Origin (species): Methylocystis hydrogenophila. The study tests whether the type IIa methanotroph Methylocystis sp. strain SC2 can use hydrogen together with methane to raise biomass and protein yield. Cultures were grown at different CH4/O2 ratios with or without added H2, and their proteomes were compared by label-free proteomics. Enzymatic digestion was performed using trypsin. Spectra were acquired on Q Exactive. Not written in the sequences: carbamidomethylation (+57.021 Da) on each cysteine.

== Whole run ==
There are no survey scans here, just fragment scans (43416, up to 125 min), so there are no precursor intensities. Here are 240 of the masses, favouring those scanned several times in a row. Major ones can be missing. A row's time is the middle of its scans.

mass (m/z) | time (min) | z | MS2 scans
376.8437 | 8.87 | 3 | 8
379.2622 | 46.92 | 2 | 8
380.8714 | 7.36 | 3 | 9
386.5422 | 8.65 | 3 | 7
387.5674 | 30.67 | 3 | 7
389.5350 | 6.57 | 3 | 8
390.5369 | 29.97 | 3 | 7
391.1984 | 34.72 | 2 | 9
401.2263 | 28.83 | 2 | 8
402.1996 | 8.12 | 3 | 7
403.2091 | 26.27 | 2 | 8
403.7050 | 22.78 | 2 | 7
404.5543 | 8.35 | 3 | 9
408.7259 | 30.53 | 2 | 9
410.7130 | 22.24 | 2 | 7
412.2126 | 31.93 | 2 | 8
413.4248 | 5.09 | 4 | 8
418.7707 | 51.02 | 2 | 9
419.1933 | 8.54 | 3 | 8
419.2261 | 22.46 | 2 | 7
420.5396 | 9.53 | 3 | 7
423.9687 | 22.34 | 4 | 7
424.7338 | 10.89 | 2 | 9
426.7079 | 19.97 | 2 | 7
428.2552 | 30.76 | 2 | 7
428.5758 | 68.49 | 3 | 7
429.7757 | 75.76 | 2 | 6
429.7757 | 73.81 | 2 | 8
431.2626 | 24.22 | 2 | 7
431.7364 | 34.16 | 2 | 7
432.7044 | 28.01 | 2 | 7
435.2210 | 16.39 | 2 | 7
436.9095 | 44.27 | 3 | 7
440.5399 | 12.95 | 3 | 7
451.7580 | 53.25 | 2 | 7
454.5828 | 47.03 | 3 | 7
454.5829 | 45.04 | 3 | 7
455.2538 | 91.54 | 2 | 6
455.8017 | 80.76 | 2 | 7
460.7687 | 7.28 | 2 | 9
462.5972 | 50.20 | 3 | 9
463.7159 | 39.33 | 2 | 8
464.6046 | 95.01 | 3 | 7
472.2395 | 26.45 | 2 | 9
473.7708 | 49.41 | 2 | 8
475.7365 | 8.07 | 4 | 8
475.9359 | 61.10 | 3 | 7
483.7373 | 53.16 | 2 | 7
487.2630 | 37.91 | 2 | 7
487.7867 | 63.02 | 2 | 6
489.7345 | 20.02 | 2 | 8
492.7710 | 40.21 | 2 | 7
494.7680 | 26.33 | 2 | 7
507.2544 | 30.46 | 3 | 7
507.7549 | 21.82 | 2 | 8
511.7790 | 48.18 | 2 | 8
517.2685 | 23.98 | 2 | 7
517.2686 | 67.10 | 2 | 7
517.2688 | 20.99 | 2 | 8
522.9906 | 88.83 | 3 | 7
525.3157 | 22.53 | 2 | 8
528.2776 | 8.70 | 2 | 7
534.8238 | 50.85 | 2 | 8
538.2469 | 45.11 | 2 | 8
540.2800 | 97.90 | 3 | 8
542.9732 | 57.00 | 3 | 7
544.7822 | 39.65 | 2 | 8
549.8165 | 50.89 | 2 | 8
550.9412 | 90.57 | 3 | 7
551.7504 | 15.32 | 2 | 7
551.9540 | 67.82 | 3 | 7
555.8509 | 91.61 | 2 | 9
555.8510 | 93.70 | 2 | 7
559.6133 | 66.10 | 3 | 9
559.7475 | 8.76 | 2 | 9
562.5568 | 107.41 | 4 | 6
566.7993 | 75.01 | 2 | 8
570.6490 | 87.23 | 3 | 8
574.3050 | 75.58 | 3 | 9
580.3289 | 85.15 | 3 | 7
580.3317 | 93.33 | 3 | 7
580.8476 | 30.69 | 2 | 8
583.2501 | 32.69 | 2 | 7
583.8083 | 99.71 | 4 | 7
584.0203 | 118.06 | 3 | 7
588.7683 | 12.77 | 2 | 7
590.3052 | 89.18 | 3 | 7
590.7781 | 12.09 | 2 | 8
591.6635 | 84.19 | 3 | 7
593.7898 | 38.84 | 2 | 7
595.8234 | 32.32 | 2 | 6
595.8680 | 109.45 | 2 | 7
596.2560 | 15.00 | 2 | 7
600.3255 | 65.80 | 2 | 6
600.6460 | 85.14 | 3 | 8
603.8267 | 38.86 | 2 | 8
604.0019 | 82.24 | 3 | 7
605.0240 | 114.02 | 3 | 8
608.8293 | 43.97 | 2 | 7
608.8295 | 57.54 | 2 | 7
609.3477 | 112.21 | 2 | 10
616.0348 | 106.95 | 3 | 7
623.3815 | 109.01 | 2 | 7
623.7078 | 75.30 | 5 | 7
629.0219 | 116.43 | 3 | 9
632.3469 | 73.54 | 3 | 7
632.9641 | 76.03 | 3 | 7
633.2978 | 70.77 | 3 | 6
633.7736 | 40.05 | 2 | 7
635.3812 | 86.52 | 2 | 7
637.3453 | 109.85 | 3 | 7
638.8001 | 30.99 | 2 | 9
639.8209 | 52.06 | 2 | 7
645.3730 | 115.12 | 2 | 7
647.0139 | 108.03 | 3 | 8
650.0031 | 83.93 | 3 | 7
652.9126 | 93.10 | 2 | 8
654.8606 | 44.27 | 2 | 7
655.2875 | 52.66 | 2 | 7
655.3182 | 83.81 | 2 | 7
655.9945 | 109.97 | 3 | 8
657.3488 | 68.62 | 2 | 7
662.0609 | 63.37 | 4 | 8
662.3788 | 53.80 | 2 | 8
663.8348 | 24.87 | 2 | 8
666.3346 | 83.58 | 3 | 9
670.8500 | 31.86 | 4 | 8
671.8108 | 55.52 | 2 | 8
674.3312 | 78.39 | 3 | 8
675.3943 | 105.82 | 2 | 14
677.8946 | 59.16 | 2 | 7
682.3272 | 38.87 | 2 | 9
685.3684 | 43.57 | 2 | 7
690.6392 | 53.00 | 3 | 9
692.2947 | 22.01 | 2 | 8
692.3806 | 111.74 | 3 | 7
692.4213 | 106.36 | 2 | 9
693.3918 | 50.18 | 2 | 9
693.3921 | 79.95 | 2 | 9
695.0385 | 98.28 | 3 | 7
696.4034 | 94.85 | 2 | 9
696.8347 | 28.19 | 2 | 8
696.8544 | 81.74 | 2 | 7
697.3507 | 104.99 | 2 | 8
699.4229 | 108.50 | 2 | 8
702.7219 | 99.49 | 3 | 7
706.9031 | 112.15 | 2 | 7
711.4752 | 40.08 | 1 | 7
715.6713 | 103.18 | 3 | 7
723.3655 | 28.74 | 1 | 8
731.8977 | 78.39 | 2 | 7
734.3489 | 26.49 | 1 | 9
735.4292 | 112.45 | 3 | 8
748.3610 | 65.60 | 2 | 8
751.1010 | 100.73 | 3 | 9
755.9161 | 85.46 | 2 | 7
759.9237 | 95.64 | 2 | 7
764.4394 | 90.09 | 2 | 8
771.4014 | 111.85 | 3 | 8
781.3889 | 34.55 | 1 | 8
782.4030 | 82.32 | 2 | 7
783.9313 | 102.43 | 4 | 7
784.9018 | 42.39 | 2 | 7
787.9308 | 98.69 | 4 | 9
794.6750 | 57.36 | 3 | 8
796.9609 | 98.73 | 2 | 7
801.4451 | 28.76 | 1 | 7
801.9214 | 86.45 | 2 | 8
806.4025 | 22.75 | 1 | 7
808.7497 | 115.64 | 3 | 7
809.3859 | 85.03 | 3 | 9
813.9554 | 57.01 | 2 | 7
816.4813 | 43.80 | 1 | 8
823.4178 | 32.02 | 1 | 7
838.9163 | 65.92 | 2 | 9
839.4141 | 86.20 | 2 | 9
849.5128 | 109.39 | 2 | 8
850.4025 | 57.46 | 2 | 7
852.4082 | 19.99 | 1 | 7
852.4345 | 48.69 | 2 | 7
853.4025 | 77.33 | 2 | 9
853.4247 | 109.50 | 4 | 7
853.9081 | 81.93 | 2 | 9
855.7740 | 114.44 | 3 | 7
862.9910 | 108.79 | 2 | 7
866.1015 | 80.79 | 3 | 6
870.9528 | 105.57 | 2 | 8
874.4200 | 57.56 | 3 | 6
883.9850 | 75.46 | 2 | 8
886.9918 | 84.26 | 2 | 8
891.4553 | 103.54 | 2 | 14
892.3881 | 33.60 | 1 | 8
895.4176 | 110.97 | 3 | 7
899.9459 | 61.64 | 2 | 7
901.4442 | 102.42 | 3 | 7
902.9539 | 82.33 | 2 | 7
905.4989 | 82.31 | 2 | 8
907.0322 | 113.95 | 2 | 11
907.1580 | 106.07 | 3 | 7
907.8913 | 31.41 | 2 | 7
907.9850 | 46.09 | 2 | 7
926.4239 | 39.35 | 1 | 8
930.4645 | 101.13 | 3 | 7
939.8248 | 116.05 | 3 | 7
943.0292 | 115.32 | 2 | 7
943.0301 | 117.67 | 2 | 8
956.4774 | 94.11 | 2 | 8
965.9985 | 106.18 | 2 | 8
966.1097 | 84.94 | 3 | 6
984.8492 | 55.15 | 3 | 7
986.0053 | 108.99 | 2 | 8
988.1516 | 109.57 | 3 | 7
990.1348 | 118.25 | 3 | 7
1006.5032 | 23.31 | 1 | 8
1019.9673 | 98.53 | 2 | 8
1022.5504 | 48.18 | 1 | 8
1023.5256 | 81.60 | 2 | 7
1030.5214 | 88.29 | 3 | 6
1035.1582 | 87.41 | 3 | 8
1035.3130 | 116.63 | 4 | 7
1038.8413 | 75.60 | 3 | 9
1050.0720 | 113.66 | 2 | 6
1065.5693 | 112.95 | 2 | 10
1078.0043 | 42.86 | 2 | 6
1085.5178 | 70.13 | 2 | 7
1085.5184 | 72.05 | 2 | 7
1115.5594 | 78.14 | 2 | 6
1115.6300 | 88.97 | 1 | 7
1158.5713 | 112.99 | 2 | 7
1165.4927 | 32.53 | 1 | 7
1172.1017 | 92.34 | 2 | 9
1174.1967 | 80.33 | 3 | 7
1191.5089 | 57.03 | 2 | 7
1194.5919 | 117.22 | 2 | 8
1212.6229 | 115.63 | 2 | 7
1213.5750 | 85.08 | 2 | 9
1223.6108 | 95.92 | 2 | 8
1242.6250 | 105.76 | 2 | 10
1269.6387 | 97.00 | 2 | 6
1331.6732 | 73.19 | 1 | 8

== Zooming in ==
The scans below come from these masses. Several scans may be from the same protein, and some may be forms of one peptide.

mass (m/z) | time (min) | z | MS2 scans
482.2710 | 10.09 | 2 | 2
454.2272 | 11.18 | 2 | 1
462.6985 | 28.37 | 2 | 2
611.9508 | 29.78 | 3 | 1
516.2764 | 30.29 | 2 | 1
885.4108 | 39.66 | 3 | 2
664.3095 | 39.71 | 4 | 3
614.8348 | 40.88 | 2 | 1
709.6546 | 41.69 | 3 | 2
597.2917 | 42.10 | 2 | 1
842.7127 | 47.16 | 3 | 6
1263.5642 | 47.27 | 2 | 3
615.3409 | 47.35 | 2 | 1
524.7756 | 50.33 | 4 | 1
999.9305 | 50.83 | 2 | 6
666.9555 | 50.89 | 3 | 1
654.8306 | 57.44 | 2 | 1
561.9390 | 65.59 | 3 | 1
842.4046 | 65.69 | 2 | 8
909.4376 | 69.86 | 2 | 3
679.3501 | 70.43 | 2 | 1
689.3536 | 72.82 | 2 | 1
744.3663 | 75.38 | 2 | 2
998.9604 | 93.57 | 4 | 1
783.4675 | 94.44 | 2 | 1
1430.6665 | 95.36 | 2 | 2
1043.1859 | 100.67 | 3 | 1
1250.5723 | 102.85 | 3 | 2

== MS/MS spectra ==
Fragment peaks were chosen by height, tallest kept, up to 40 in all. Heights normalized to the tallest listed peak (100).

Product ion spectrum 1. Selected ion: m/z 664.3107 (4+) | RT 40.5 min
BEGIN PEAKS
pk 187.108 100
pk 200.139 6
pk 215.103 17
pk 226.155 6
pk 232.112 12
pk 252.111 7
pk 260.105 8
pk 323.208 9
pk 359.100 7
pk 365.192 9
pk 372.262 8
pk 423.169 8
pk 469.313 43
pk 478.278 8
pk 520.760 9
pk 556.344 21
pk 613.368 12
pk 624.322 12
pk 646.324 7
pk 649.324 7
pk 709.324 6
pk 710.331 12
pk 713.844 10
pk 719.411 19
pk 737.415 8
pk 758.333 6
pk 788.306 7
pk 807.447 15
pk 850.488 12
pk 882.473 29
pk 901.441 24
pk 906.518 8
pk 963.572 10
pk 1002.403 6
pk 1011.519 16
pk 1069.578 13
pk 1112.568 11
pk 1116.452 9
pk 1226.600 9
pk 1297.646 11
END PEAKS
Best match: unknown

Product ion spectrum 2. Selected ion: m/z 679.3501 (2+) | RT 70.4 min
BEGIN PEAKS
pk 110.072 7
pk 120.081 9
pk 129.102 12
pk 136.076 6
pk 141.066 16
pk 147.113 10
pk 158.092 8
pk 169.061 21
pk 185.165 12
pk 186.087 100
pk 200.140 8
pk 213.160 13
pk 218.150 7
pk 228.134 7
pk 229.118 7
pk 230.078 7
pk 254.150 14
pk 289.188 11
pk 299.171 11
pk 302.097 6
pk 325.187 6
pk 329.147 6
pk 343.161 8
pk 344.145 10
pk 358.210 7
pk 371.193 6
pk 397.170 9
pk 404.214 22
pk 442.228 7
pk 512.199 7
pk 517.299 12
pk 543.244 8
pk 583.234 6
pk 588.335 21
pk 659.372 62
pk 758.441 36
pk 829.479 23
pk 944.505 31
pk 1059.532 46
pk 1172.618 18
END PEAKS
Best match: ANLDDAVAAIDAAK, 0.99
Protein: HlyD family efflux transporter periplasmic adaptor subunit (EHO51_17795, A0A3G8MAT1, Methylocystis rosea)
Ions assigned: 129.102 (y1-H2O) | 147.113 (y1) | 158.092 (a2) | 169.061 (b2-NH3) | 186.087 (b2) | 200.140 (y2-H2O) | 218.150 (y2) | 228.134 (internal NL) | 229.118 (internal LD) | 289.188 (y3) | 299.171 (b3) | 302.097 (internal DDA) | 343.161 (internal NLD) | 344.145 (internal LDD) | 371.193 (internal AAID) | 397.170 (b4-NH3) | 404.214 (y4) | 512.199 (b5-NH3) | 517.299 (y5) | 583.234 (b6-NH3) | 588.335 (y6) | 659.372 (y7) | 758.441 (y8) | 829.479 (y9) | 944.505 (y10) | 1059.532 (y11) | 1172.618 (y12)

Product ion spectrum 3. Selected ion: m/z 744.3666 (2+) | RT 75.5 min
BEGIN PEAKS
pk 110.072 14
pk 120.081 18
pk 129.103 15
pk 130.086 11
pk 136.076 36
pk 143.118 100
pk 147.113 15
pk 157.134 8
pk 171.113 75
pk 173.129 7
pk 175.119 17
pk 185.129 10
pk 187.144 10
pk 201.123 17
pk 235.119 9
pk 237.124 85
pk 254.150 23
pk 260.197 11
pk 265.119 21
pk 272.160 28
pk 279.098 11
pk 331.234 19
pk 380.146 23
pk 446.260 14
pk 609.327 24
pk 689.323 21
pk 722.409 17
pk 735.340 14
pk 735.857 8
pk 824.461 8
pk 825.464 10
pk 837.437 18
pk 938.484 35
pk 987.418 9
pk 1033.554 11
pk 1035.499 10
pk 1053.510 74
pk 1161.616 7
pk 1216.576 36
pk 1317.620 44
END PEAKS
Best match: AVTYDTDIYDALK, 0.99
Protein: Peptidase (EHO51_05510, A0A3G8M2N2, Methylocystis rosea)
Ions assigned: 129.103 (y1-H2O) | 130.086 (y1-NH3) | 136.076 (Imm-Y) | 143.118 (a2) | 147.113 (y1) | 157.134 (internal AL-CO) | 171.113 (b2) | 173.129 (internal VT-CO) | 185.129 (internal AL) | 201.123 (internal VT) | 237.124 (internal TY-CO) | 254.150 (b3-H2O) | 260.197 (y2) | 265.119 (internal TY) | 272.160 (b3) | 279.098 (internal YD) | 331.234 (y3) | 380.146 (internal TYD) | 446.260 (y4) | 609.327 (y5) | 722.409 (y6) | 735.857 (prec-NH3(2+)) | 837.437 (y7) | 938.484 (y8) | 1035.499 (y9-H2O) | 1053.510 (y9) | 1216.576 (y10) | 1317.620 (y11)

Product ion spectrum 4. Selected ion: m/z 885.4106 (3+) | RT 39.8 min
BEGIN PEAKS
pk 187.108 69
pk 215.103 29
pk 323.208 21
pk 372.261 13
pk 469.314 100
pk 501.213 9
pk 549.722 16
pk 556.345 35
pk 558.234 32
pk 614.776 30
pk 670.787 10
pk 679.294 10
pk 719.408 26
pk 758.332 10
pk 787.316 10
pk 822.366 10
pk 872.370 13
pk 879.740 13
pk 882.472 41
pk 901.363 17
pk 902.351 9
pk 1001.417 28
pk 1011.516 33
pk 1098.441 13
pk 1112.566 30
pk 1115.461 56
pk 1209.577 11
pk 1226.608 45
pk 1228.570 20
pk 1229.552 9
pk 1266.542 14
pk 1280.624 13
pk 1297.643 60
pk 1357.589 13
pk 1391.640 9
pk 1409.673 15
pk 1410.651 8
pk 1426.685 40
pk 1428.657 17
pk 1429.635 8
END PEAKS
Best match: no reliable match

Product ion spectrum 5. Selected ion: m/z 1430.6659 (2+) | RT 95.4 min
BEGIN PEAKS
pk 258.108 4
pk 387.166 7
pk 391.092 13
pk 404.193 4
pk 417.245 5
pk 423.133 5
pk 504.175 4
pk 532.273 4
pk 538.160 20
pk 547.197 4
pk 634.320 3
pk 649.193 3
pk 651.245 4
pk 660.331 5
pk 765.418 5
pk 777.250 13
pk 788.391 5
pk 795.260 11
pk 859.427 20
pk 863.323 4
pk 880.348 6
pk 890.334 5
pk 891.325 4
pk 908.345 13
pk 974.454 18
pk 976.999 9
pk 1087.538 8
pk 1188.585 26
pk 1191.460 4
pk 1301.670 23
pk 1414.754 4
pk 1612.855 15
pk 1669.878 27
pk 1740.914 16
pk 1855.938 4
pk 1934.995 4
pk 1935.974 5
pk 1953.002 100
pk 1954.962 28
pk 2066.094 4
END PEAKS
Best match: EQFCDDIPDAGPTIITLDAQQDELR, 0.99
Protein: Uncharacterized protein (LMG27198_32050, A0A9W6GW64, Methylocystis echinoides)
Ions assigned: 258.108 (b2) | 387.166 (b3-H2O) | 391.092 (internal CDD) | 417.245 (y3) | 423.133 (internal FCD) | 504.175 (internal CDDI) | 532.273 (y4) | 538.160 (internal FCDD) | 547.197 (b4-H2O) | 660.331 (y5) | 777.250 (b6-H2O) | 788.391 (y6) | 795.260 (b6) | 859.427 (y7) | 880.348 (a7) | 890.334 (b7-H2O) | 891.325 (b7-NH3) | 908.345 (b7) | 974.454 (y8) | 976.999 (y18(2+)) | 1087.538 (y9) | 1188.585 (y10) | 1191.460 (b10) | 1301.670 (y11) | 1414.754 (y12) | 1612.855 (y14) | 1669.878 (y15) | 1740.914 (y16) | 1855.938 (y17) | 1934.995 (y18-H2O) | 1935.974 (y18-NH3) | 1953.002 (y18) | 2066.094 (y19)

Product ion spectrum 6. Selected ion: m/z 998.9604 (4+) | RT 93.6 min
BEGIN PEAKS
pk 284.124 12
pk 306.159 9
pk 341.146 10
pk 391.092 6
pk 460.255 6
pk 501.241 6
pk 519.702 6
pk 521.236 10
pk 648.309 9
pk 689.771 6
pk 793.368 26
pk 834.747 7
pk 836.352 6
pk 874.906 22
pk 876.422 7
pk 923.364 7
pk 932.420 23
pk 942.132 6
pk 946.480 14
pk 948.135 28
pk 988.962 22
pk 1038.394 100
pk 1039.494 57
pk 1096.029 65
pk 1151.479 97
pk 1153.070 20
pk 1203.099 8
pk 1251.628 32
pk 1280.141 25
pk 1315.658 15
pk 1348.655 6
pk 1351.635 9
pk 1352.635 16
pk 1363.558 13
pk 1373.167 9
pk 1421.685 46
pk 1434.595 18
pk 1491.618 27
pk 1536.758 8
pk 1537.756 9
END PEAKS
Best match: SREQFCDDIPDAGPTIITLDAQQDELRDMNLEMR, 0.99
Protein: Uncharacterized protein (LMG27198_32050, A0A9W6GW64, Methylocystis echinoides)
Ions assigned: 284.124 (internal PDA) | 306.159 (y2) | 341.146 (internal PDAG) | 391.092 (internal CDD) | 501.241 (b4) | 519.702 (b8(2+)) | 648.309 (b5) | 793.368 (y6) | 834.747 (y21(3+)) | 836.352 (b15-H2O(2+)) | 874.906 (y14(2+)) | 923.364 (b7) | 932.420 (y15(2+)) | 948.135 (y25(3+)) | 988.962 (y16(2+)) | 1038.394 (b8) | 1039.494 (y17(2+)) | 1096.029 (y18(2+)) | 1151.479 (b9) | 1203.099 (y20(2+)) | 1251.628 (y21(2+)) | 1280.141 (y22(2+)) | 1315.658 (y23(2+)) | 1363.558 (b11) | 1373.167 (y24(2+)) | 1421.685 (y25(2+)) | 1434.595 (b12) | 1491.618 (b13)

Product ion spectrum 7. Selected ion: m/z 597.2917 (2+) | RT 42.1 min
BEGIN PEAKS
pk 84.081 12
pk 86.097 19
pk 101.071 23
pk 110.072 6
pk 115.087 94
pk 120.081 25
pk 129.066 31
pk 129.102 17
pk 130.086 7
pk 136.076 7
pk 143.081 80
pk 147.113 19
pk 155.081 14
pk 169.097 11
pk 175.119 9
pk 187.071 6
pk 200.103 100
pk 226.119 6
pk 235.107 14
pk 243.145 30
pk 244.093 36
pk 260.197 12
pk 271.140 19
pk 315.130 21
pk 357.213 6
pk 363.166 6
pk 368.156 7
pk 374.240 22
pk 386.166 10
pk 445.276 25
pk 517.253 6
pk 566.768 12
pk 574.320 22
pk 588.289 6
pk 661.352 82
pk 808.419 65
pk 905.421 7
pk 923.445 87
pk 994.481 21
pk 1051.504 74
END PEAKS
Best match: AAGADFSEANLK, 0.99
Protein: Pentapeptide repeat-containing protein (F7D13_14755, A0ABX6EN01, Methylocystis rosea)
Ions assigned: 84.081 (Imm-K-NH3) | 86.097 (Imm-L/I) | 101.071 (internal AG-CO) | 115.087 (a2) | 120.081 (Imm-F) | 129.066 (internal AG) | 129.102 (y1-H2O) | 130.086 (y1-NH3) | 143.081 (b2) | 147.113 (y1) | 187.071 (internal AD) | 200.103 (b3) | 235.107 (internal FS) | 243.145 (a4) | 244.093 (internal GAD) | 260.197 (y2) | 271.140 (b4) | 315.130 (internal EAN) | 357.213 (y3-NH3) | 368.156 (b5-H2O) | 374.240 (y3) | 386.166 (b5) | 445.276 (y4) | 517.253 (y10-H2O(2+)) | 574.320 (y5) | 588.289 (prec-H2O(2+)) | 661.352 (y6) | 808.419 (y7) | 923.445 (y8) | 994.481 (y9) | 1051.504 (y10)

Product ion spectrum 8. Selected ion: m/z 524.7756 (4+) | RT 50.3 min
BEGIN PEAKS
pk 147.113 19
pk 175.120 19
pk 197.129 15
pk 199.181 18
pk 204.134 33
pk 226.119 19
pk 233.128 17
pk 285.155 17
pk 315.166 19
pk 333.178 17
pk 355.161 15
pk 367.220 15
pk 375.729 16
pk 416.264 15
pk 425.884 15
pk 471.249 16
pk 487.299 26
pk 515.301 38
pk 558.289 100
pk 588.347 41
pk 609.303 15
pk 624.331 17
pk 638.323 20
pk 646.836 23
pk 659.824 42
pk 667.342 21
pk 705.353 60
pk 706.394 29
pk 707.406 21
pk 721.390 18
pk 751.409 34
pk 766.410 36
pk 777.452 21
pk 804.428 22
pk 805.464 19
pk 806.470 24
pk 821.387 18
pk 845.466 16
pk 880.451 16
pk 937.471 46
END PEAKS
Best match: KYKSGTLTFEHVFPQEGK, 0.99
Protein: a variant or close relative of Uncharacterized protein (LMG27198_32050, A0A9W6GW64, Methylocystis echinoides)
Ions assigned: 147.113 (y1) | 204.134 (y2) | 315.166 (y3-H2O) | 333.178 (y3) | 355.161 (internal PQE) | 471.249 (y8(2+)) | 558.289 (y5) | 609.303 (y10(2+)) | 638.323 (b11-NH3(2+)) | 646.836 (b11(2+)) | 659.824 (y11(2+)) | 705.353 (y6) | 804.428 (y7)

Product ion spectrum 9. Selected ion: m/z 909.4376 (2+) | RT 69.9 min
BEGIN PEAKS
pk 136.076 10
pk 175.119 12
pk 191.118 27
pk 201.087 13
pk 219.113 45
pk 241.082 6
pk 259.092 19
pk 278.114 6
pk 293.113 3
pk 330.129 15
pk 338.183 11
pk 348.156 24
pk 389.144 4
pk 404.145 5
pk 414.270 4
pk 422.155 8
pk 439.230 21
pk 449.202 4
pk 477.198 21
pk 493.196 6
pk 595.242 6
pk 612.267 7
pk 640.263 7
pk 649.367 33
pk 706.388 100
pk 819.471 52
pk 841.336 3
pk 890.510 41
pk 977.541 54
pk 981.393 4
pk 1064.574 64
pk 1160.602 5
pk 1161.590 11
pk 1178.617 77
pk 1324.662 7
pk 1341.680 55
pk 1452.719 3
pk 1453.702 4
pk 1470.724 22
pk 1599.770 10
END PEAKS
Best match: unknown

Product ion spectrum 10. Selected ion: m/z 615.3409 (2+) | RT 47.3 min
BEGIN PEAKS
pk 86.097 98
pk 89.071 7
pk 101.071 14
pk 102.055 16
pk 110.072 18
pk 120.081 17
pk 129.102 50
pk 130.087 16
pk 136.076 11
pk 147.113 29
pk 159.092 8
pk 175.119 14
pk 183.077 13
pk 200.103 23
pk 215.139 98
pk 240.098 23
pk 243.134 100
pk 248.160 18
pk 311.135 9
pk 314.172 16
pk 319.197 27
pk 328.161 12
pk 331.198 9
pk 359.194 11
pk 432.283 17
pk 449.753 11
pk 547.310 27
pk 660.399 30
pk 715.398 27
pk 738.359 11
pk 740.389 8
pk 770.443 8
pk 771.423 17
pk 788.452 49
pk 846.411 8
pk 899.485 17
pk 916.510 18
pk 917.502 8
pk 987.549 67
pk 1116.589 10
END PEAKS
Best match: LEAQQIDIATK, 0.99
Protein: HlyD family efflux transporter periplasmic adaptor subunit (EHO51_17795, A0A3G8MAT1, Methylocystis rosea)
Ions assigned: 86.097 (Imm-L/I) | 101.071 (Imm-Q) | 102.055 (Imm-E) | 129.102 (y1-H2O) | 130.087 (y1-NH3) | 147.113 (y1) | 200.103 (internal AQ) | 215.139 (a2) | 243.134 (b2) | 248.160 (y2) | 314.172 (b3) | 319.197 (y3) | 328.161 (internal AQQ) | 432.283 (y4) | 449.753 (y8-H2O(2+)) | 547.310 (y5) | 660.399 (y6) | 770.443 (y7-H2O) | 771.423 (y7-NH3) | 788.452 (y7) | 899.485 (y8-NH3) | 916.510 (y8) | 987.549 (y9) | 1116.589 (y10)

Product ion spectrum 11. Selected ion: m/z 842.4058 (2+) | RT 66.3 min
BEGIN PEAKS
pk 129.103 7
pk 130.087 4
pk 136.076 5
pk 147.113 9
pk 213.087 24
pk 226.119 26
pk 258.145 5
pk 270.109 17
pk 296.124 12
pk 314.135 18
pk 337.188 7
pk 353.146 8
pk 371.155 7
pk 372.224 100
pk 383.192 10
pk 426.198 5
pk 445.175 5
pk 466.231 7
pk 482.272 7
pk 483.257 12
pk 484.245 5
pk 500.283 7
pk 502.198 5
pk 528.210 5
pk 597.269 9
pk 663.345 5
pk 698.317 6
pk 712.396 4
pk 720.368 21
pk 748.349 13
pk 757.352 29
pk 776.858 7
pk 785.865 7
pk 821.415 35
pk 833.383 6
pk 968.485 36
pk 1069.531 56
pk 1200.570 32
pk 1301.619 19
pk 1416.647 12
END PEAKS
Best match: LGPDTMTFTGYQPQK, 0.99
Protein: a variant or close relative of Uncharacterized protein (LMG27198_32050, A0A9W6GW64, Methylocystis echinoides)
Ions assigned: 129.103 (y1-H2O) | 130.087 (y1-NH3) | 136.076 (Imm-Y) | 147.113 (y1) | 213.087 (internal PD) | 226.119 (internal QP) | 258.145 (y2-NH3) | 270.109 (internal GPD) | 296.124 (internal PDT-H2O) | 314.135 (internal PDT) | 371.155 (internal GPDT) | 372.224 (y3) | 383.192 (b4) | 445.175 (internal PDTM) | 466.231 (b5-H2O) | 482.272 (y4-H2O) | 483.257 (y4-NH3) | 484.245 (b5) | 500.283 (y4) | 597.269 (b6-H2O) | 663.345 (y5) | 698.317 (b7-H2O) | 720.368 (y6) | 748.349 (y13-H2O(2+)) | 757.352 (y13(2+)) | 776.858 (y14-H2O(2+)) | 785.865 (y14(2+)) | 821.415 (y7) | 968.485 (y8) | 1069.531 (y9) | 1200.570 (y10) | 1301.619 (y11) | 1416.647 (y12)

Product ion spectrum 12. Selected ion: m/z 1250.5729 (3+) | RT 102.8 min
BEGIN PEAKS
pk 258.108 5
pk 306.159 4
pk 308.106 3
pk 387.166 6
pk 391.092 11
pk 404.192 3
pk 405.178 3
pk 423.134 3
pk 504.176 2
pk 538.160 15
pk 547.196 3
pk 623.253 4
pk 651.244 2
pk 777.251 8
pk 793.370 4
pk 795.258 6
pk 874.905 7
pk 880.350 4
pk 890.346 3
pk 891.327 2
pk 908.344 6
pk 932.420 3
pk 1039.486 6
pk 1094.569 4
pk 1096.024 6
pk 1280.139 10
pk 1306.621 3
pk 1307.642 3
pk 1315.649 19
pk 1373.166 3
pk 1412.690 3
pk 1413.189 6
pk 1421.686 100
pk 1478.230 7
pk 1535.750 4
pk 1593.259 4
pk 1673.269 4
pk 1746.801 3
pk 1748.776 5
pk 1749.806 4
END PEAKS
Against scan 6, the neutral mass is about 243.12 Da lighter. The peaks in common include that scan's y6, y14(2+), y15(2+), y17(2+), y18(2+), y22(2+), y23(2+) and y24(2+). Shifted by that mass: scan 6's b9 to 908.344 (b7 here).
Best match: EQFCDDIPDAGPTIITLDAQQDELRDMNLEMR, 0.99
Protein: Uncharacterized protein (LMG27198_32050, A0A9W6GW64, Methylocystis echinoides)
Ions assigned: 258.108 (b2) | 306.159 (y2) | 308.106 (internal FC) | 387.166 (b3-H2O) | 391.092 (internal CDD) | 405.178 (b3) | 423.134 (internal FCD) | 504.176 (internal CDDI) | 538.160 (internal FCDD) | 547.196 (b4-H2O) | 777.251 (b6-H2O) | 793.370 (y6) | 795.258 (b6) | 874.905 (y14(2+)) | 880.350 (a7) | 890.346 (b7-H2O) | 891.327 (b7-NH3) | 908.344 (b7) | 932.420 (y15(2+)) | 1039.486 (y17(2+)) | 1096.024 (y18(2+)) | 1280.139 (y22(2+)) | 1306.621 (y10) | 1315.649 (y23(2+)) | 1373.166 (y24(2+)) | 1412.690 (y25-H2O(2+)) | 1413.189 (y25-NH3(2+)) | 1478.230 (y26(2+)) | 1535.750 (y27(2+)) | 1593.259 (y28(2+)) | 1673.269 (y29(2+)) | 1746.801 (y30(2+))

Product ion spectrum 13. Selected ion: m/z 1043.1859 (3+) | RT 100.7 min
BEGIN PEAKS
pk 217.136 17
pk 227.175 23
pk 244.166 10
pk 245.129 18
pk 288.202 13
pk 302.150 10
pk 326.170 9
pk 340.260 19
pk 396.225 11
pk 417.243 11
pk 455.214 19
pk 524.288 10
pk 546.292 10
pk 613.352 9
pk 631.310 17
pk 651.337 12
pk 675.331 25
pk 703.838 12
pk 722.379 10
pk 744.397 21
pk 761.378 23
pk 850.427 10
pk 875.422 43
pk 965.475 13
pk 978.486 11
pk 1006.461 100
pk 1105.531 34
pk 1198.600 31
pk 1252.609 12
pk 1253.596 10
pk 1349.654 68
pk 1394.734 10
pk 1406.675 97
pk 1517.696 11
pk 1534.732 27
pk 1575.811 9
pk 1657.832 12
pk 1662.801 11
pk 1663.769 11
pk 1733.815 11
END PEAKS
Best match: LIVMSGE(me)PIDEPVAQQGPFVMNTQDELR, 0.40
Protein: Pirin family protein (F7D13_12970, A0ABX6EJE0, Methylocystis rosea), if the peptide is right
Ions assigned: 217.136 (internal PF-CO) | 227.175 (b2) | 245.129 (internal PF) | 288.202 (y2) | 302.150 (internal GPF) | 326.170 (internal PID) | 396.225 (internal PVAQ) | 417.243 (y3) | 455.214 (internal PIDE) | 651.337 (internal PIDEPV) | 675.331 (y11(2+)) | 703.838 (y12(2+)) | 744.397 (b7) | 761.378 (y6) | 875.422 (y7) | 965.475 (y17(2+)) | 1006.461 (y8) | 1105.531 (y9) | 1198.600 (b11) | 1252.609 (y10) | 1349.654 (y11) | 1394.734 (b13) | 1406.675 (y12) | 1517.696 (y13-NH3) | 1534.732 (y13) | 1575.811 (b15-H2O) | 1662.801 (y14) | 1733.815 (y15)

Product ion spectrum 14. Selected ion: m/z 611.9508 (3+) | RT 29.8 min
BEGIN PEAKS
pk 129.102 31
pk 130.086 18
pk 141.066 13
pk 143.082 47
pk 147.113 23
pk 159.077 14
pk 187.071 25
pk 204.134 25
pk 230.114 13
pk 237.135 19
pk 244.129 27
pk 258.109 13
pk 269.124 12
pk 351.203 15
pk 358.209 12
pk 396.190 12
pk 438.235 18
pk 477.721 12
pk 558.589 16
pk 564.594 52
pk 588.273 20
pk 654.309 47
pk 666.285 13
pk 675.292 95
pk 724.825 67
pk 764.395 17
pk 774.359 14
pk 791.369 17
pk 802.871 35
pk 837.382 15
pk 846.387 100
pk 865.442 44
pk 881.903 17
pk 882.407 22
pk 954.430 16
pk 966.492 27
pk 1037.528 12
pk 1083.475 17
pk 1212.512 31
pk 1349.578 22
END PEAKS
Best match: AASGVVHEEYHSESFGK, 0.99
Protein: a variant or close relative of Pirin family protein (F7D13_12970, A0ABX6EJE0, Methylocystis rosea)
Ions assigned: 129.102 (y1-H2O) | 130.086 (y1-NH3) | 141.066 (internal AS-H2O) | 143.082 (b2) | 147.113 (y1) | 159.077 (internal AS) | 204.134 (y2) | 230.114 (b3) | 237.135 (internal VH) | 244.129 (internal SGV) | 269.124 (b4-H2O) | 351.203 (y3) | 396.190 (y7(2+)) | 438.235 (y4) | 477.721 (y8(2+)) | 564.594 (y15(3+)) | 588.273 (y16(3+)) | 654.309 (y6) | 666.285 (y11-H2O(2+)) | 675.292 (y11(2+)) | 724.825 (y12(2+)) | 774.359 (y13(2+)) | 791.369 (y7) | 802.871 (y14(2+)) | 837.382 (y15-H2O(2+)) | 846.387 (y15(2+)) | 881.903 (y16(2+)) | 882.407 (y16(2+) M+1) | 954.430 (y8) | 1083.475 (y9) | 1212.512 (y10) | 1349.578 (y11)

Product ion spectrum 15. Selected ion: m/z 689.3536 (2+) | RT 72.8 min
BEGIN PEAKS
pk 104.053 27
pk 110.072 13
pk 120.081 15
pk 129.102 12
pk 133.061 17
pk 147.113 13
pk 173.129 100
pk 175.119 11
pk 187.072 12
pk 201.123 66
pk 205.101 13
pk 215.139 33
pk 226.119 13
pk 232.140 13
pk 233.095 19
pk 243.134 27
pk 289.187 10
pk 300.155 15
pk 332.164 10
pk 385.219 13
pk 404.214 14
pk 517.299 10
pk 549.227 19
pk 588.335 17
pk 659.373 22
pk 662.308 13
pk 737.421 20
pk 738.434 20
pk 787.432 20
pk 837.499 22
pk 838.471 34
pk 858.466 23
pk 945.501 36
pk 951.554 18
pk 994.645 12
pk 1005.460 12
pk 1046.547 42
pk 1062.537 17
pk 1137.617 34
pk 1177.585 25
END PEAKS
Best match: SIMTSAQAALDAAK, 0.99
Protein: HlyD family efflux transporter periplasmic adaptor subunit (EHO51_17795, A0A3G8MAT1, Methylocystis rosea)
Ions assigned: 104.053 (Imm-M) | 129.102 (y1-H2O) | 147.113 (y1) | 173.129 (a2) | 187.072 (internal DA) | 201.123 (b2) | 205.101 (internal MT-CO) | 233.095 (internal MT) | 289.187 (y3) | 300.155 (internal ALD) | 332.164 (b3) | 404.214 (y4) | 517.299 (y5) | 588.335 (y6) | 659.373 (y7) | 787.432 (y8) | 858.466 (y9) | 945.501 (y10) | 1046.547 (y11) | 1177.585 (y12)

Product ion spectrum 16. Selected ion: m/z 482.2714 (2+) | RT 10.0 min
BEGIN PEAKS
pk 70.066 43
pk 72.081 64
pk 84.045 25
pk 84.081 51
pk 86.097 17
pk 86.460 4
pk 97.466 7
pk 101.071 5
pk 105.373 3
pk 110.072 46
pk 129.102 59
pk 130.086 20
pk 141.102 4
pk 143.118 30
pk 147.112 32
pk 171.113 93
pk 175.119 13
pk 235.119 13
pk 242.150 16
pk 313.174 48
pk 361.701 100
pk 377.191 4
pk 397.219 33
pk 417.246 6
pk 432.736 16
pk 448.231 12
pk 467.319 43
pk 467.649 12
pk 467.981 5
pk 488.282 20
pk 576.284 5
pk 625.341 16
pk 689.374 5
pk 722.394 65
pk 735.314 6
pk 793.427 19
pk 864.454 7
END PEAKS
Best match: unidentified

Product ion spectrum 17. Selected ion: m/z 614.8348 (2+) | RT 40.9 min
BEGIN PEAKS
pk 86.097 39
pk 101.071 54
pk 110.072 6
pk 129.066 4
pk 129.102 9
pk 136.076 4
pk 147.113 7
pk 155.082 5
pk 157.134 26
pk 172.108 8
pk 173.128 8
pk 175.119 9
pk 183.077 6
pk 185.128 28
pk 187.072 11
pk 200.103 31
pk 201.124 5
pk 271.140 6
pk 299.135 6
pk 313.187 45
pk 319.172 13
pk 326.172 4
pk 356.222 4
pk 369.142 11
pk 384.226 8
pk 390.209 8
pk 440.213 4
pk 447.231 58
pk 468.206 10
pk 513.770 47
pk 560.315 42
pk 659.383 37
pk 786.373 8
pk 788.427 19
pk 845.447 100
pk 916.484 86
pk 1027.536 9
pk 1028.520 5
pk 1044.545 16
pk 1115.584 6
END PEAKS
Best match: LAQAGEVLGAGSR, 0.99
Protein: HlyD family efflux transporter periplasmic adaptor subunit (EHO51_17795, A0A3G8MAT1, Methylocystis rosea)
Ions assigned: 86.097 (Imm-L/I) | 101.071 (Imm-Q) | 129.066 (internal AG) | 157.134 (a2) | 172.108 (internal AQ-CO) | 175.119 (y1) | 185.128 (b2) | 187.072 (internal GE) | 200.103 (internal AQ) | 271.140 (internal AQA) | 313.187 (b3) | 319.172 (y3) | 384.226 (b4) | 390.209 (y4) | 447.231 (y5) | 513.770 (y11-H2O(2+)) | 560.315 (y6) | 659.383 (y7) | 788.427 (y8) | 845.447 (y9) | 916.484 (y10) | 1044.545 (y11) | 1115.584 (y12)

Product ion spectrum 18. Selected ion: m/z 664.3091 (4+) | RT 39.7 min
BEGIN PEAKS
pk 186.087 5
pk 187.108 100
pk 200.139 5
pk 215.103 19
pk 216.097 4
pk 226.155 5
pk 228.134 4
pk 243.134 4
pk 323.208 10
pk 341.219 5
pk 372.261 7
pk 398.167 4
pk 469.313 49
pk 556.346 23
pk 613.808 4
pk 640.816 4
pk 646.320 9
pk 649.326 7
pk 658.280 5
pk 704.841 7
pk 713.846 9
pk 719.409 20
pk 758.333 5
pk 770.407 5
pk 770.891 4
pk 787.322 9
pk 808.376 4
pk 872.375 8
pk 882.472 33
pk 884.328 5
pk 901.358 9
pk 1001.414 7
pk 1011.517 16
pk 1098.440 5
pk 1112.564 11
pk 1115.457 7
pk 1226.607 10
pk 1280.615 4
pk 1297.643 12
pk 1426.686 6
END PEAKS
Best match: none found

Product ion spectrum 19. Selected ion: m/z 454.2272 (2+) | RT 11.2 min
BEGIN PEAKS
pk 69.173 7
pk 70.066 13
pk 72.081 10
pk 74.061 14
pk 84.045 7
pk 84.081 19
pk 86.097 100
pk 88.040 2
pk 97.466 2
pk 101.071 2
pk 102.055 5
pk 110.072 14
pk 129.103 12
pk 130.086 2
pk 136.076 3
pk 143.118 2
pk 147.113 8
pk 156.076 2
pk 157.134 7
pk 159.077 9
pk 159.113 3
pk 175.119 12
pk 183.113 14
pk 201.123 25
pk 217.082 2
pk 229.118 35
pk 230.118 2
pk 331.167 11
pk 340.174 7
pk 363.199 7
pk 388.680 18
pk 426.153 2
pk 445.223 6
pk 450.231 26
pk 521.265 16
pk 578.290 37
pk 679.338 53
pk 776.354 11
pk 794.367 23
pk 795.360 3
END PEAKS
Best match: LDTGASTSR, 0.85
Ions assigned: 74.061 (Imm-T) | 86.097 (Imm-L/I) | 88.040 (Imm-D) | 159.077 (internal TG) | 175.119 (y1) | 201.123 (a2) | 217.082 (internal DT) | 229.118 (b2) | 331.167 (y7-H2O(2+)) | 340.174 (y7(2+)) | 363.199 (y3) | 388.680 (y8-H2O(2+)) | 445.223 (prec-H2O(2+)) | 450.231 (y4) | 521.265 (y5) | 578.290 (y6) | 679.338 (y7) | 776.354 (y8-H2O) | 794.367 (y8)

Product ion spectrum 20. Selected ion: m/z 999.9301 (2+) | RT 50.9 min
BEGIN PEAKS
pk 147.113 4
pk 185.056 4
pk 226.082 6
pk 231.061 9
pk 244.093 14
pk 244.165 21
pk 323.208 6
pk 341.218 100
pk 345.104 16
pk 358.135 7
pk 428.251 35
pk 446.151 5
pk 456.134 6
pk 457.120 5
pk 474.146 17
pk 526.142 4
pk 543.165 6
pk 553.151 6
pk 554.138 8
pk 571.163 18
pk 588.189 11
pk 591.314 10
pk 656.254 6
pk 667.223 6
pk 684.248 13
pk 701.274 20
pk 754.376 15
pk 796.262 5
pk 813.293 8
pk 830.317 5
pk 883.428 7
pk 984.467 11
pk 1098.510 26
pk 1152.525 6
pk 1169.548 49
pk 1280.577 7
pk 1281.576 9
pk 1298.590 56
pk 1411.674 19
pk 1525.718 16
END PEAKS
Best match: none found

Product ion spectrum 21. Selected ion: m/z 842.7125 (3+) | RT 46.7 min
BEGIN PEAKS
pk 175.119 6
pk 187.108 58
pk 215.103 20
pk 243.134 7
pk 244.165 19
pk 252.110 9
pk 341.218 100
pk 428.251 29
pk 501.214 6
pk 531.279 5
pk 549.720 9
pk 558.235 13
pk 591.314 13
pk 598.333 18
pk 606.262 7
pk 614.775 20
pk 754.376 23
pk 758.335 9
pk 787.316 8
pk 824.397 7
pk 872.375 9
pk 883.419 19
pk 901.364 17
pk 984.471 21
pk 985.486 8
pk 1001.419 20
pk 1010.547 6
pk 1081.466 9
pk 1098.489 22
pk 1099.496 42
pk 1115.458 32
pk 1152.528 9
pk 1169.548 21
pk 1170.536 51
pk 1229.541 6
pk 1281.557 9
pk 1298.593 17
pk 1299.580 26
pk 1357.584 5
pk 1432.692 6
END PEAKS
Best match: none found

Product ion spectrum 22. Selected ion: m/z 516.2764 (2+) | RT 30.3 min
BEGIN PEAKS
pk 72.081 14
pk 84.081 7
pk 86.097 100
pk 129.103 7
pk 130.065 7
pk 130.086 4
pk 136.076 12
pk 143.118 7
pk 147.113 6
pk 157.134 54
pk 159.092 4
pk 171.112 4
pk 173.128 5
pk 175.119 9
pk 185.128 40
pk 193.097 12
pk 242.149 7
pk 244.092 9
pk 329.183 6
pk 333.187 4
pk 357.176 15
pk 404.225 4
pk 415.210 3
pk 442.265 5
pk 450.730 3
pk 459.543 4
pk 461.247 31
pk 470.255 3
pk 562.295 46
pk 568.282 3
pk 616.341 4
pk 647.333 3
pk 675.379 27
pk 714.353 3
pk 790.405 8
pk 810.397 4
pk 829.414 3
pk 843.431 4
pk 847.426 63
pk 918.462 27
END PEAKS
Best match: LAGDLTGASAR, 0.99
Protein: Pentapeptide repeat-containing protein (F7D13_14755, A0ABX6EN01, Methylocystis rosea)
Ions assigned: 86.097 (Imm-L/I) | 157.134 (a2) | 175.119 (y1) | 185.128 (b2) | 242.149 (b3) | 244.092 (internal AGD) | 329.183 (y7-H2O(2+)) | 333.187 (y3) | 357.176 (b4) | 404.225 (y4) | 415.210 (y9-H2O(2+)) | 442.265 (a5) | 450.730 (y10-H2O(2+)) | 461.247 (y5) | 470.255 (b5) | 562.295 (y6) | 675.379 (y7) | 790.405 (y8) | 829.414 (y9-H2O) | 847.426 (y9) | 918.462 (y10)

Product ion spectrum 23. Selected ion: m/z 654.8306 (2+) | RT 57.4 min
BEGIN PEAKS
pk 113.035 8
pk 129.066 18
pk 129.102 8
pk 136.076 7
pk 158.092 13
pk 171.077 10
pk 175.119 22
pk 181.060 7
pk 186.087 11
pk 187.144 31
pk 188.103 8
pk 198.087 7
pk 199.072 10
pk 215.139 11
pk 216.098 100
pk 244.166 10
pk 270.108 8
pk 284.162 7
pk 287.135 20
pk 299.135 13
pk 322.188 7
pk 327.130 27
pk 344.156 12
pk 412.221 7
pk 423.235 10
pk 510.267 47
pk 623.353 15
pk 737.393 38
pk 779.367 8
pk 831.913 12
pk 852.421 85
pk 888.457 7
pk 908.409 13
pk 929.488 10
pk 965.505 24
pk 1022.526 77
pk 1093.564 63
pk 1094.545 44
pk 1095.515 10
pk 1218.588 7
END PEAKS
Best match: TNAGLDNISTFR, 0.99
Protein: Peptidase (EHO51_05510, A0A3G8M2N2, Methylocystis rosea)
Ions assigned: 129.066 (internal AG) | 158.092 (y1-NH3) | 175.119 (y1) | 186.087 (internal NA) | 188.103 (a2) | 198.087 (b2-H2O) | 199.072 (b2-NH3) | 216.098 (b2) | 270.108 (b3-NH3) | 287.135 (b3) | 322.188 (y2) | 327.130 (b4-NH3) | 344.156 (b4) | 423.235 (y3) | 510.267 (y4) | 623.353 (y5) | 737.393 (y6) | 852.421 (y7) | 965.505 (y8) | 1022.526 (y9) | 1093.564 (y10)

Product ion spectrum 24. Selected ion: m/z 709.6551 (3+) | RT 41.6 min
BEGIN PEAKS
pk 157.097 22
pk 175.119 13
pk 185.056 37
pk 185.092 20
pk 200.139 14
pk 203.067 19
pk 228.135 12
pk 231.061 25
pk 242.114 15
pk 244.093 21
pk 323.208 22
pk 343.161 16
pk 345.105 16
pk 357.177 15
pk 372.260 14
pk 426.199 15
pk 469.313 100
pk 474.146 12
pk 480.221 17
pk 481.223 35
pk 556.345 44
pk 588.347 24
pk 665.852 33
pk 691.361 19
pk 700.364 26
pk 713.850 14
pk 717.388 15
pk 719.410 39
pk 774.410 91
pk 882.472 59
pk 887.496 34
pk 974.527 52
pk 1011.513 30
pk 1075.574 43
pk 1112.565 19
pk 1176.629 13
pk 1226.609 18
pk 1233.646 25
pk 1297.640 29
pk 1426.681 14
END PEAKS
Best match: unknown

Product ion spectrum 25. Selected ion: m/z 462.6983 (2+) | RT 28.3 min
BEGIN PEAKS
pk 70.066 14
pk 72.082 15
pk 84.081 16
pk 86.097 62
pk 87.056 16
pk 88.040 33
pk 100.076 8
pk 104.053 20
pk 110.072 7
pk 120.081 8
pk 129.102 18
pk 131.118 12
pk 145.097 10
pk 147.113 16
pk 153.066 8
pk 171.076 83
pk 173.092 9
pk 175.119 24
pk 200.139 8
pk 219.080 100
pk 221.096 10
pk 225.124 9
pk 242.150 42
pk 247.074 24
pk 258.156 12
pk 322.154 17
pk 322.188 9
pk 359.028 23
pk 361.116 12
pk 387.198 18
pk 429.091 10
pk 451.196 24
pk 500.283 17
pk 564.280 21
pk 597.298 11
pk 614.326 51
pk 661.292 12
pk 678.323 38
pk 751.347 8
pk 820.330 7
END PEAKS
Best match: DMNLEM(ox)R, 0.99
Protein: Uncharacterized protein (LMG27198_32050, A0A9W6GW64, Methylocystis echinoides)
Ions assigned: 86.097 (Imm-L/I) | 87.056 (Imm-N) | 88.040 (a1) | 104.053 (Imm-M) | 175.119 (y1) | 219.080 (a2) | 247.074 (b2) | 258.156 (y2-CH4SO) | 322.154 (y2) | 361.116 (b3) | 387.198 (y3-CH4SO) | 451.196 (y3) | 500.283 (y4-CH4SO) | 564.280 (y4) | 614.326 (y5-CH4SO) | 661.292 (y5-NH3) | 678.323 (y5)

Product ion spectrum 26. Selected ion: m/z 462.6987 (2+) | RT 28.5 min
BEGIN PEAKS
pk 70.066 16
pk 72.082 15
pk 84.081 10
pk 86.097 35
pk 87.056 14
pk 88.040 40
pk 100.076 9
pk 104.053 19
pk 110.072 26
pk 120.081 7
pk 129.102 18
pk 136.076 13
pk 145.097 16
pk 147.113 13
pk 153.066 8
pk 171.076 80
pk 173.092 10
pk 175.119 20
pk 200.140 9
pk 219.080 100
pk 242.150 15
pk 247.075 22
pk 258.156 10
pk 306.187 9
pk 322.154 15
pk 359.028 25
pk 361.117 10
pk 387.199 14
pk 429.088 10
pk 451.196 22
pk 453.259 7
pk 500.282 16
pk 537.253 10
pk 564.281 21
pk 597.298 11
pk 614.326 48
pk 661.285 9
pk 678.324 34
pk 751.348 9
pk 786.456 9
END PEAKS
The same precursor as scan 25 and at about the same time. Recurring here: that scan's b2, b3, y1, y2, y3, y4 and y5.
Best match: DMNLEM(ox)R, 0.99
Protein: Uncharacterized protein (LMG27198_32050, A0A9W6GW64, Methylocystis echinoides)
Ions assigned: 86.097 (Imm-L/I) | 87.056 (Imm-N) | 88.040 (a1) | 104.053 (Imm-M) | 175.119 (y1) | 219.080 (a2) | 247.075 (b2) | 258.156 (y2-CH4SO) | 322.154 (y2) | 361.117 (b3) | 387.199 (y3-CH4SO) | 451.196 (y3) | 500.282 (y4-CH4SO) | 564.281 (y4) | 614.326 (y5-CH4SO) | 678.324 (y5)

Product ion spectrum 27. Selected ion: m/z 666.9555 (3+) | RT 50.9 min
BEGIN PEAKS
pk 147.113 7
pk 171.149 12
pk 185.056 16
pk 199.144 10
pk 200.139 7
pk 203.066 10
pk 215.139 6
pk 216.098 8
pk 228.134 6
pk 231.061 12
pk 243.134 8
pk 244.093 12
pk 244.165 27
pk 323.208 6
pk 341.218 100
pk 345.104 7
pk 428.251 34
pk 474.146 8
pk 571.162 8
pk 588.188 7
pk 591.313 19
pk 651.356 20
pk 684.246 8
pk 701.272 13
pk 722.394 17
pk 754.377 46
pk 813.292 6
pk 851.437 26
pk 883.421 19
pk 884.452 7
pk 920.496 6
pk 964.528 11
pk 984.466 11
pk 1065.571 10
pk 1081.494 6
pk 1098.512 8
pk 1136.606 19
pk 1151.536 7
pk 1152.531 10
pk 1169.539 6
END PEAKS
Best match: none found

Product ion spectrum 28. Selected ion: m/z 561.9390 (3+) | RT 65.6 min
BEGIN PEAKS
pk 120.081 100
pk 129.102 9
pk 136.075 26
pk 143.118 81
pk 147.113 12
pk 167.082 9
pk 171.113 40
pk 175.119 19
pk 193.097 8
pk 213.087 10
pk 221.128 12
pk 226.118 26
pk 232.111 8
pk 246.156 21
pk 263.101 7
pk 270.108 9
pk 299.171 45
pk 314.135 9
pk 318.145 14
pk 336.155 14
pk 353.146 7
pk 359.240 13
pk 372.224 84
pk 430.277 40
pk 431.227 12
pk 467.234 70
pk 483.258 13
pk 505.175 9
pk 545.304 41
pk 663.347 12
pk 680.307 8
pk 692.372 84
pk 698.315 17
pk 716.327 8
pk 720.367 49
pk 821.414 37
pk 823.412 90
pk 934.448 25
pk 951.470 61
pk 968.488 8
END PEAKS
Same neutral mass as scan 11, at another charge. Recurring here: that scan's y1, y3, y5, y6, y7 and y8.
Best match: LGPDTMTFTGYQPQK, 0.99
Protein: a variant or close relative of Uncharacterized protein (LMG27198_32050, A0A9W6GW64, Methylocystis echinoides)
Ions assigned: 120.081 (Imm-F) | 129.102 (y1-H2O) | 136.075 (Imm-Y) | 143.118 (a2) | 147.113 (y1) | 171.113 (b2) | 213.087 (internal PD) | 226.118 (internal QP) | 270.108 (internal GPD) | 314.135 (internal PDT) | 372.224 (y3) | 483.258 (y4-NH3) | 663.347 (y5) | 698.315 (b7-H2O) | 716.327 (b7) | 720.367 (y6) | 821.414 (y7) | 968.488 (y8)

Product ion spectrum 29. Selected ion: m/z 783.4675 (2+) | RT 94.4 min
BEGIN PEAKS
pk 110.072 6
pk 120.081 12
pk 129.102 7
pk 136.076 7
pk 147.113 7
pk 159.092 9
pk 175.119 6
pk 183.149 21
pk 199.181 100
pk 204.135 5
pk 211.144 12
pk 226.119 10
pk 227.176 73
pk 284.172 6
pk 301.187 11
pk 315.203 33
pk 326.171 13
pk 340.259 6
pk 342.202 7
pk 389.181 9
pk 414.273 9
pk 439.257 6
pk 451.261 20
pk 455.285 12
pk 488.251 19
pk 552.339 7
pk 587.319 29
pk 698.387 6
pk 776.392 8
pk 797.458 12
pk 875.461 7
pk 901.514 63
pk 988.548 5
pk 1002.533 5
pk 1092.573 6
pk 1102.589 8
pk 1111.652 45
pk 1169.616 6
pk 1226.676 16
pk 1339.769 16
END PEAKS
Best match: LILDPIPQYVVPAK, 0.99
Protein: HlyD family efflux transporter periplasmic adaptor subunit (EHO51_17795, A0A3G8MAT1, Methylocystis rosea)
Ions assigned: 129.102 (y1-H2O) | 136.076 (Imm-Y) | 147.113 (y1) | 183.149 (internal PI-CO) | 199.181 (a2) | 211.144 (internal PI) | 226.119 (internal PQ) | 227.176 (b2) | 315.203 (y3) | 326.171 (internal LDP) | 340.259 (b3) | 342.202 (internal ILD) | 389.181 (internal PQY) | 414.273 (y4) | 439.257 (internal ILDP) | 451.261 (y8(2+)) | 455.285 (b4) | 488.251 (internal PQYV) | 552.339 (b5) | 587.319 (internal PQYVV) | 698.387 (internal PIPQYV) | 901.514 (y8) | 1111.652 (y10) | 1226.676 (y11) | 1339.769 (y12)

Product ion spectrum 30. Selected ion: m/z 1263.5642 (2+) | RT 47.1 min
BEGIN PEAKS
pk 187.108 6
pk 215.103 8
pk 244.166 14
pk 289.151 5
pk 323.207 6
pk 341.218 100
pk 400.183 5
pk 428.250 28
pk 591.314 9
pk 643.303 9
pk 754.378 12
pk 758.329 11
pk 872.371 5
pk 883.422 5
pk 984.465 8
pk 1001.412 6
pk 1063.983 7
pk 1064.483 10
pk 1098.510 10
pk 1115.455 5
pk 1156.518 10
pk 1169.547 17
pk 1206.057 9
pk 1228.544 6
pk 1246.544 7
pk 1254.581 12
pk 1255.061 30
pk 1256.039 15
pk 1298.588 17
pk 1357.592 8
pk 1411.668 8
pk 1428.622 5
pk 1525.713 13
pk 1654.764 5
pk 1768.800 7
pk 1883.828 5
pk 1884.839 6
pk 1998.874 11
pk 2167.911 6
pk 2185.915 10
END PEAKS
Best match: unidentified

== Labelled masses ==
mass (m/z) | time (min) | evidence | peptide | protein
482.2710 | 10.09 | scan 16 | not assigned | -
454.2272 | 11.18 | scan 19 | LDTGASTSR | -
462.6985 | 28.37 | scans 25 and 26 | DMNLEM(ox)R | Uncharacterized protein (A0A9W6GW64)
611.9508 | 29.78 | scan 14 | AASGVVHEEYHSESFGK | a variant or close relative of Pirin family protein (A0ABX6EJE0)
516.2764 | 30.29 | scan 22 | LAGDLTGASAR | Pentapeptide repeat-containing protein (A0ABX6EN01)
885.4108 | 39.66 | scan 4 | not assigned | -
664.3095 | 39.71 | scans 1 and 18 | not assigned | -
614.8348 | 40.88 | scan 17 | LAQAGEVLGAGSR | HlyD family efflux transporter periplasmic adaptor subunit (A0A3G8MAT1)
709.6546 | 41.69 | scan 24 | not assigned | -
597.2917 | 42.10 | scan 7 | AAGADFSEANLK | Pentapeptide repeat-containing protein (A0ABX6EN01)
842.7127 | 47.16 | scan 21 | not assigned | -
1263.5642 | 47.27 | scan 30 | not assigned | -
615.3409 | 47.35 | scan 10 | LEAQQIDIATK | HlyD family efflux transporter periplasmic adaptor subunit (A0A3G8MAT1)
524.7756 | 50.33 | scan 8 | KYKSGTLTFEHVFPQEGK | a variant or close relative of Uncharacterized protein (A0A9W6GW64)
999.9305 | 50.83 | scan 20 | not assigned | -
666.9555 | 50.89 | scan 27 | not assigned | -
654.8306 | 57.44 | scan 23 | TNAGLDNISTFR | Peptidase (A0A3G8M2N2)
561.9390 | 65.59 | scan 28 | LGPDTMTFTGYQPQK | a variant or close relative of Uncharacterized protein (A0A9W6GW64)
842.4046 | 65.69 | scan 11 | LGPDTMTFTGYQPQK | a variant or close relative of Uncharacterized protein (A0A9W6GW64)
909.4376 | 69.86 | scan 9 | not assigned | -
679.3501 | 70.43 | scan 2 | ANLDDAVAAIDAAK | HlyD family efflux transporter periplasmic adaptor subunit (A0A3G8MAT1)
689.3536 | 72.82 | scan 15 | SIMTSAQAALDAAK | HlyD family efflux transporter periplasmic adaptor subunit (A0A3G8MAT1)
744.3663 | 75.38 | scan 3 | AVTYDTDIYDALK | Peptidase (A0A3G8M2N2)
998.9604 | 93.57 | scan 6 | SREQFCDDIPDAGPTIITLDAQQDELRDMNLEMR | Uncharacterized protein (A0A9W6GW64)
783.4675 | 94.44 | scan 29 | LILDPIPQYVVPAK | HlyD family efflux transporter periplasmic adaptor subunit (A0A3G8MAT1)
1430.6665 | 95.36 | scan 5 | EQFCDDIPDAGPTIITLDAQQDELR | Uncharacterized protein (A0A9W6GW64)
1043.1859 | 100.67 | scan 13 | LIVMSGE(me)PIDEPVAQQGPFVMNTQDELR (only a guess) | Pirin family protein (A0ABX6EJE0), if the peptide is right
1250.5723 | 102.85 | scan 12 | EQFCDDIPDAGPTIITLDAQQDELRDMNLEMR | Uncharacterized protein (A0A9W6GW64)

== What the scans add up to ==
- Scans 2, 10, 15, 17 and 29: 5 peptides of HlyD family efflux transporter periplasmic adaptor subunit (EHO51_17795, A0A3G8MAT1, Methylocystis rosea). These scans cover residues 54-64, 155-182, 209-221 and 253-266 of its 338 residues.
- Scans 3 and 23: 2 peptides of Peptidase (EHO51_05510, A0A3G8M2N2, Methylocystis rosea). These scans cover residues 21-32 and 167-179 of its 252 residues.
- Scans 5, 6, 8, 11, 12, 25, 26 and 28: 6 peptides of Uncharacterized protein (LMG27198_32050, A0A9W6GW64, Methylocystis echinoides) or of its close relatives.
- Scans 7 and 22: 2 peptides of Pentapeptide repeat-containing protein (F7D13_14755, A0ABX6EN01, Methylocystis rosea). These scans cover residues 139-149 and 199-210 of its 259 residues.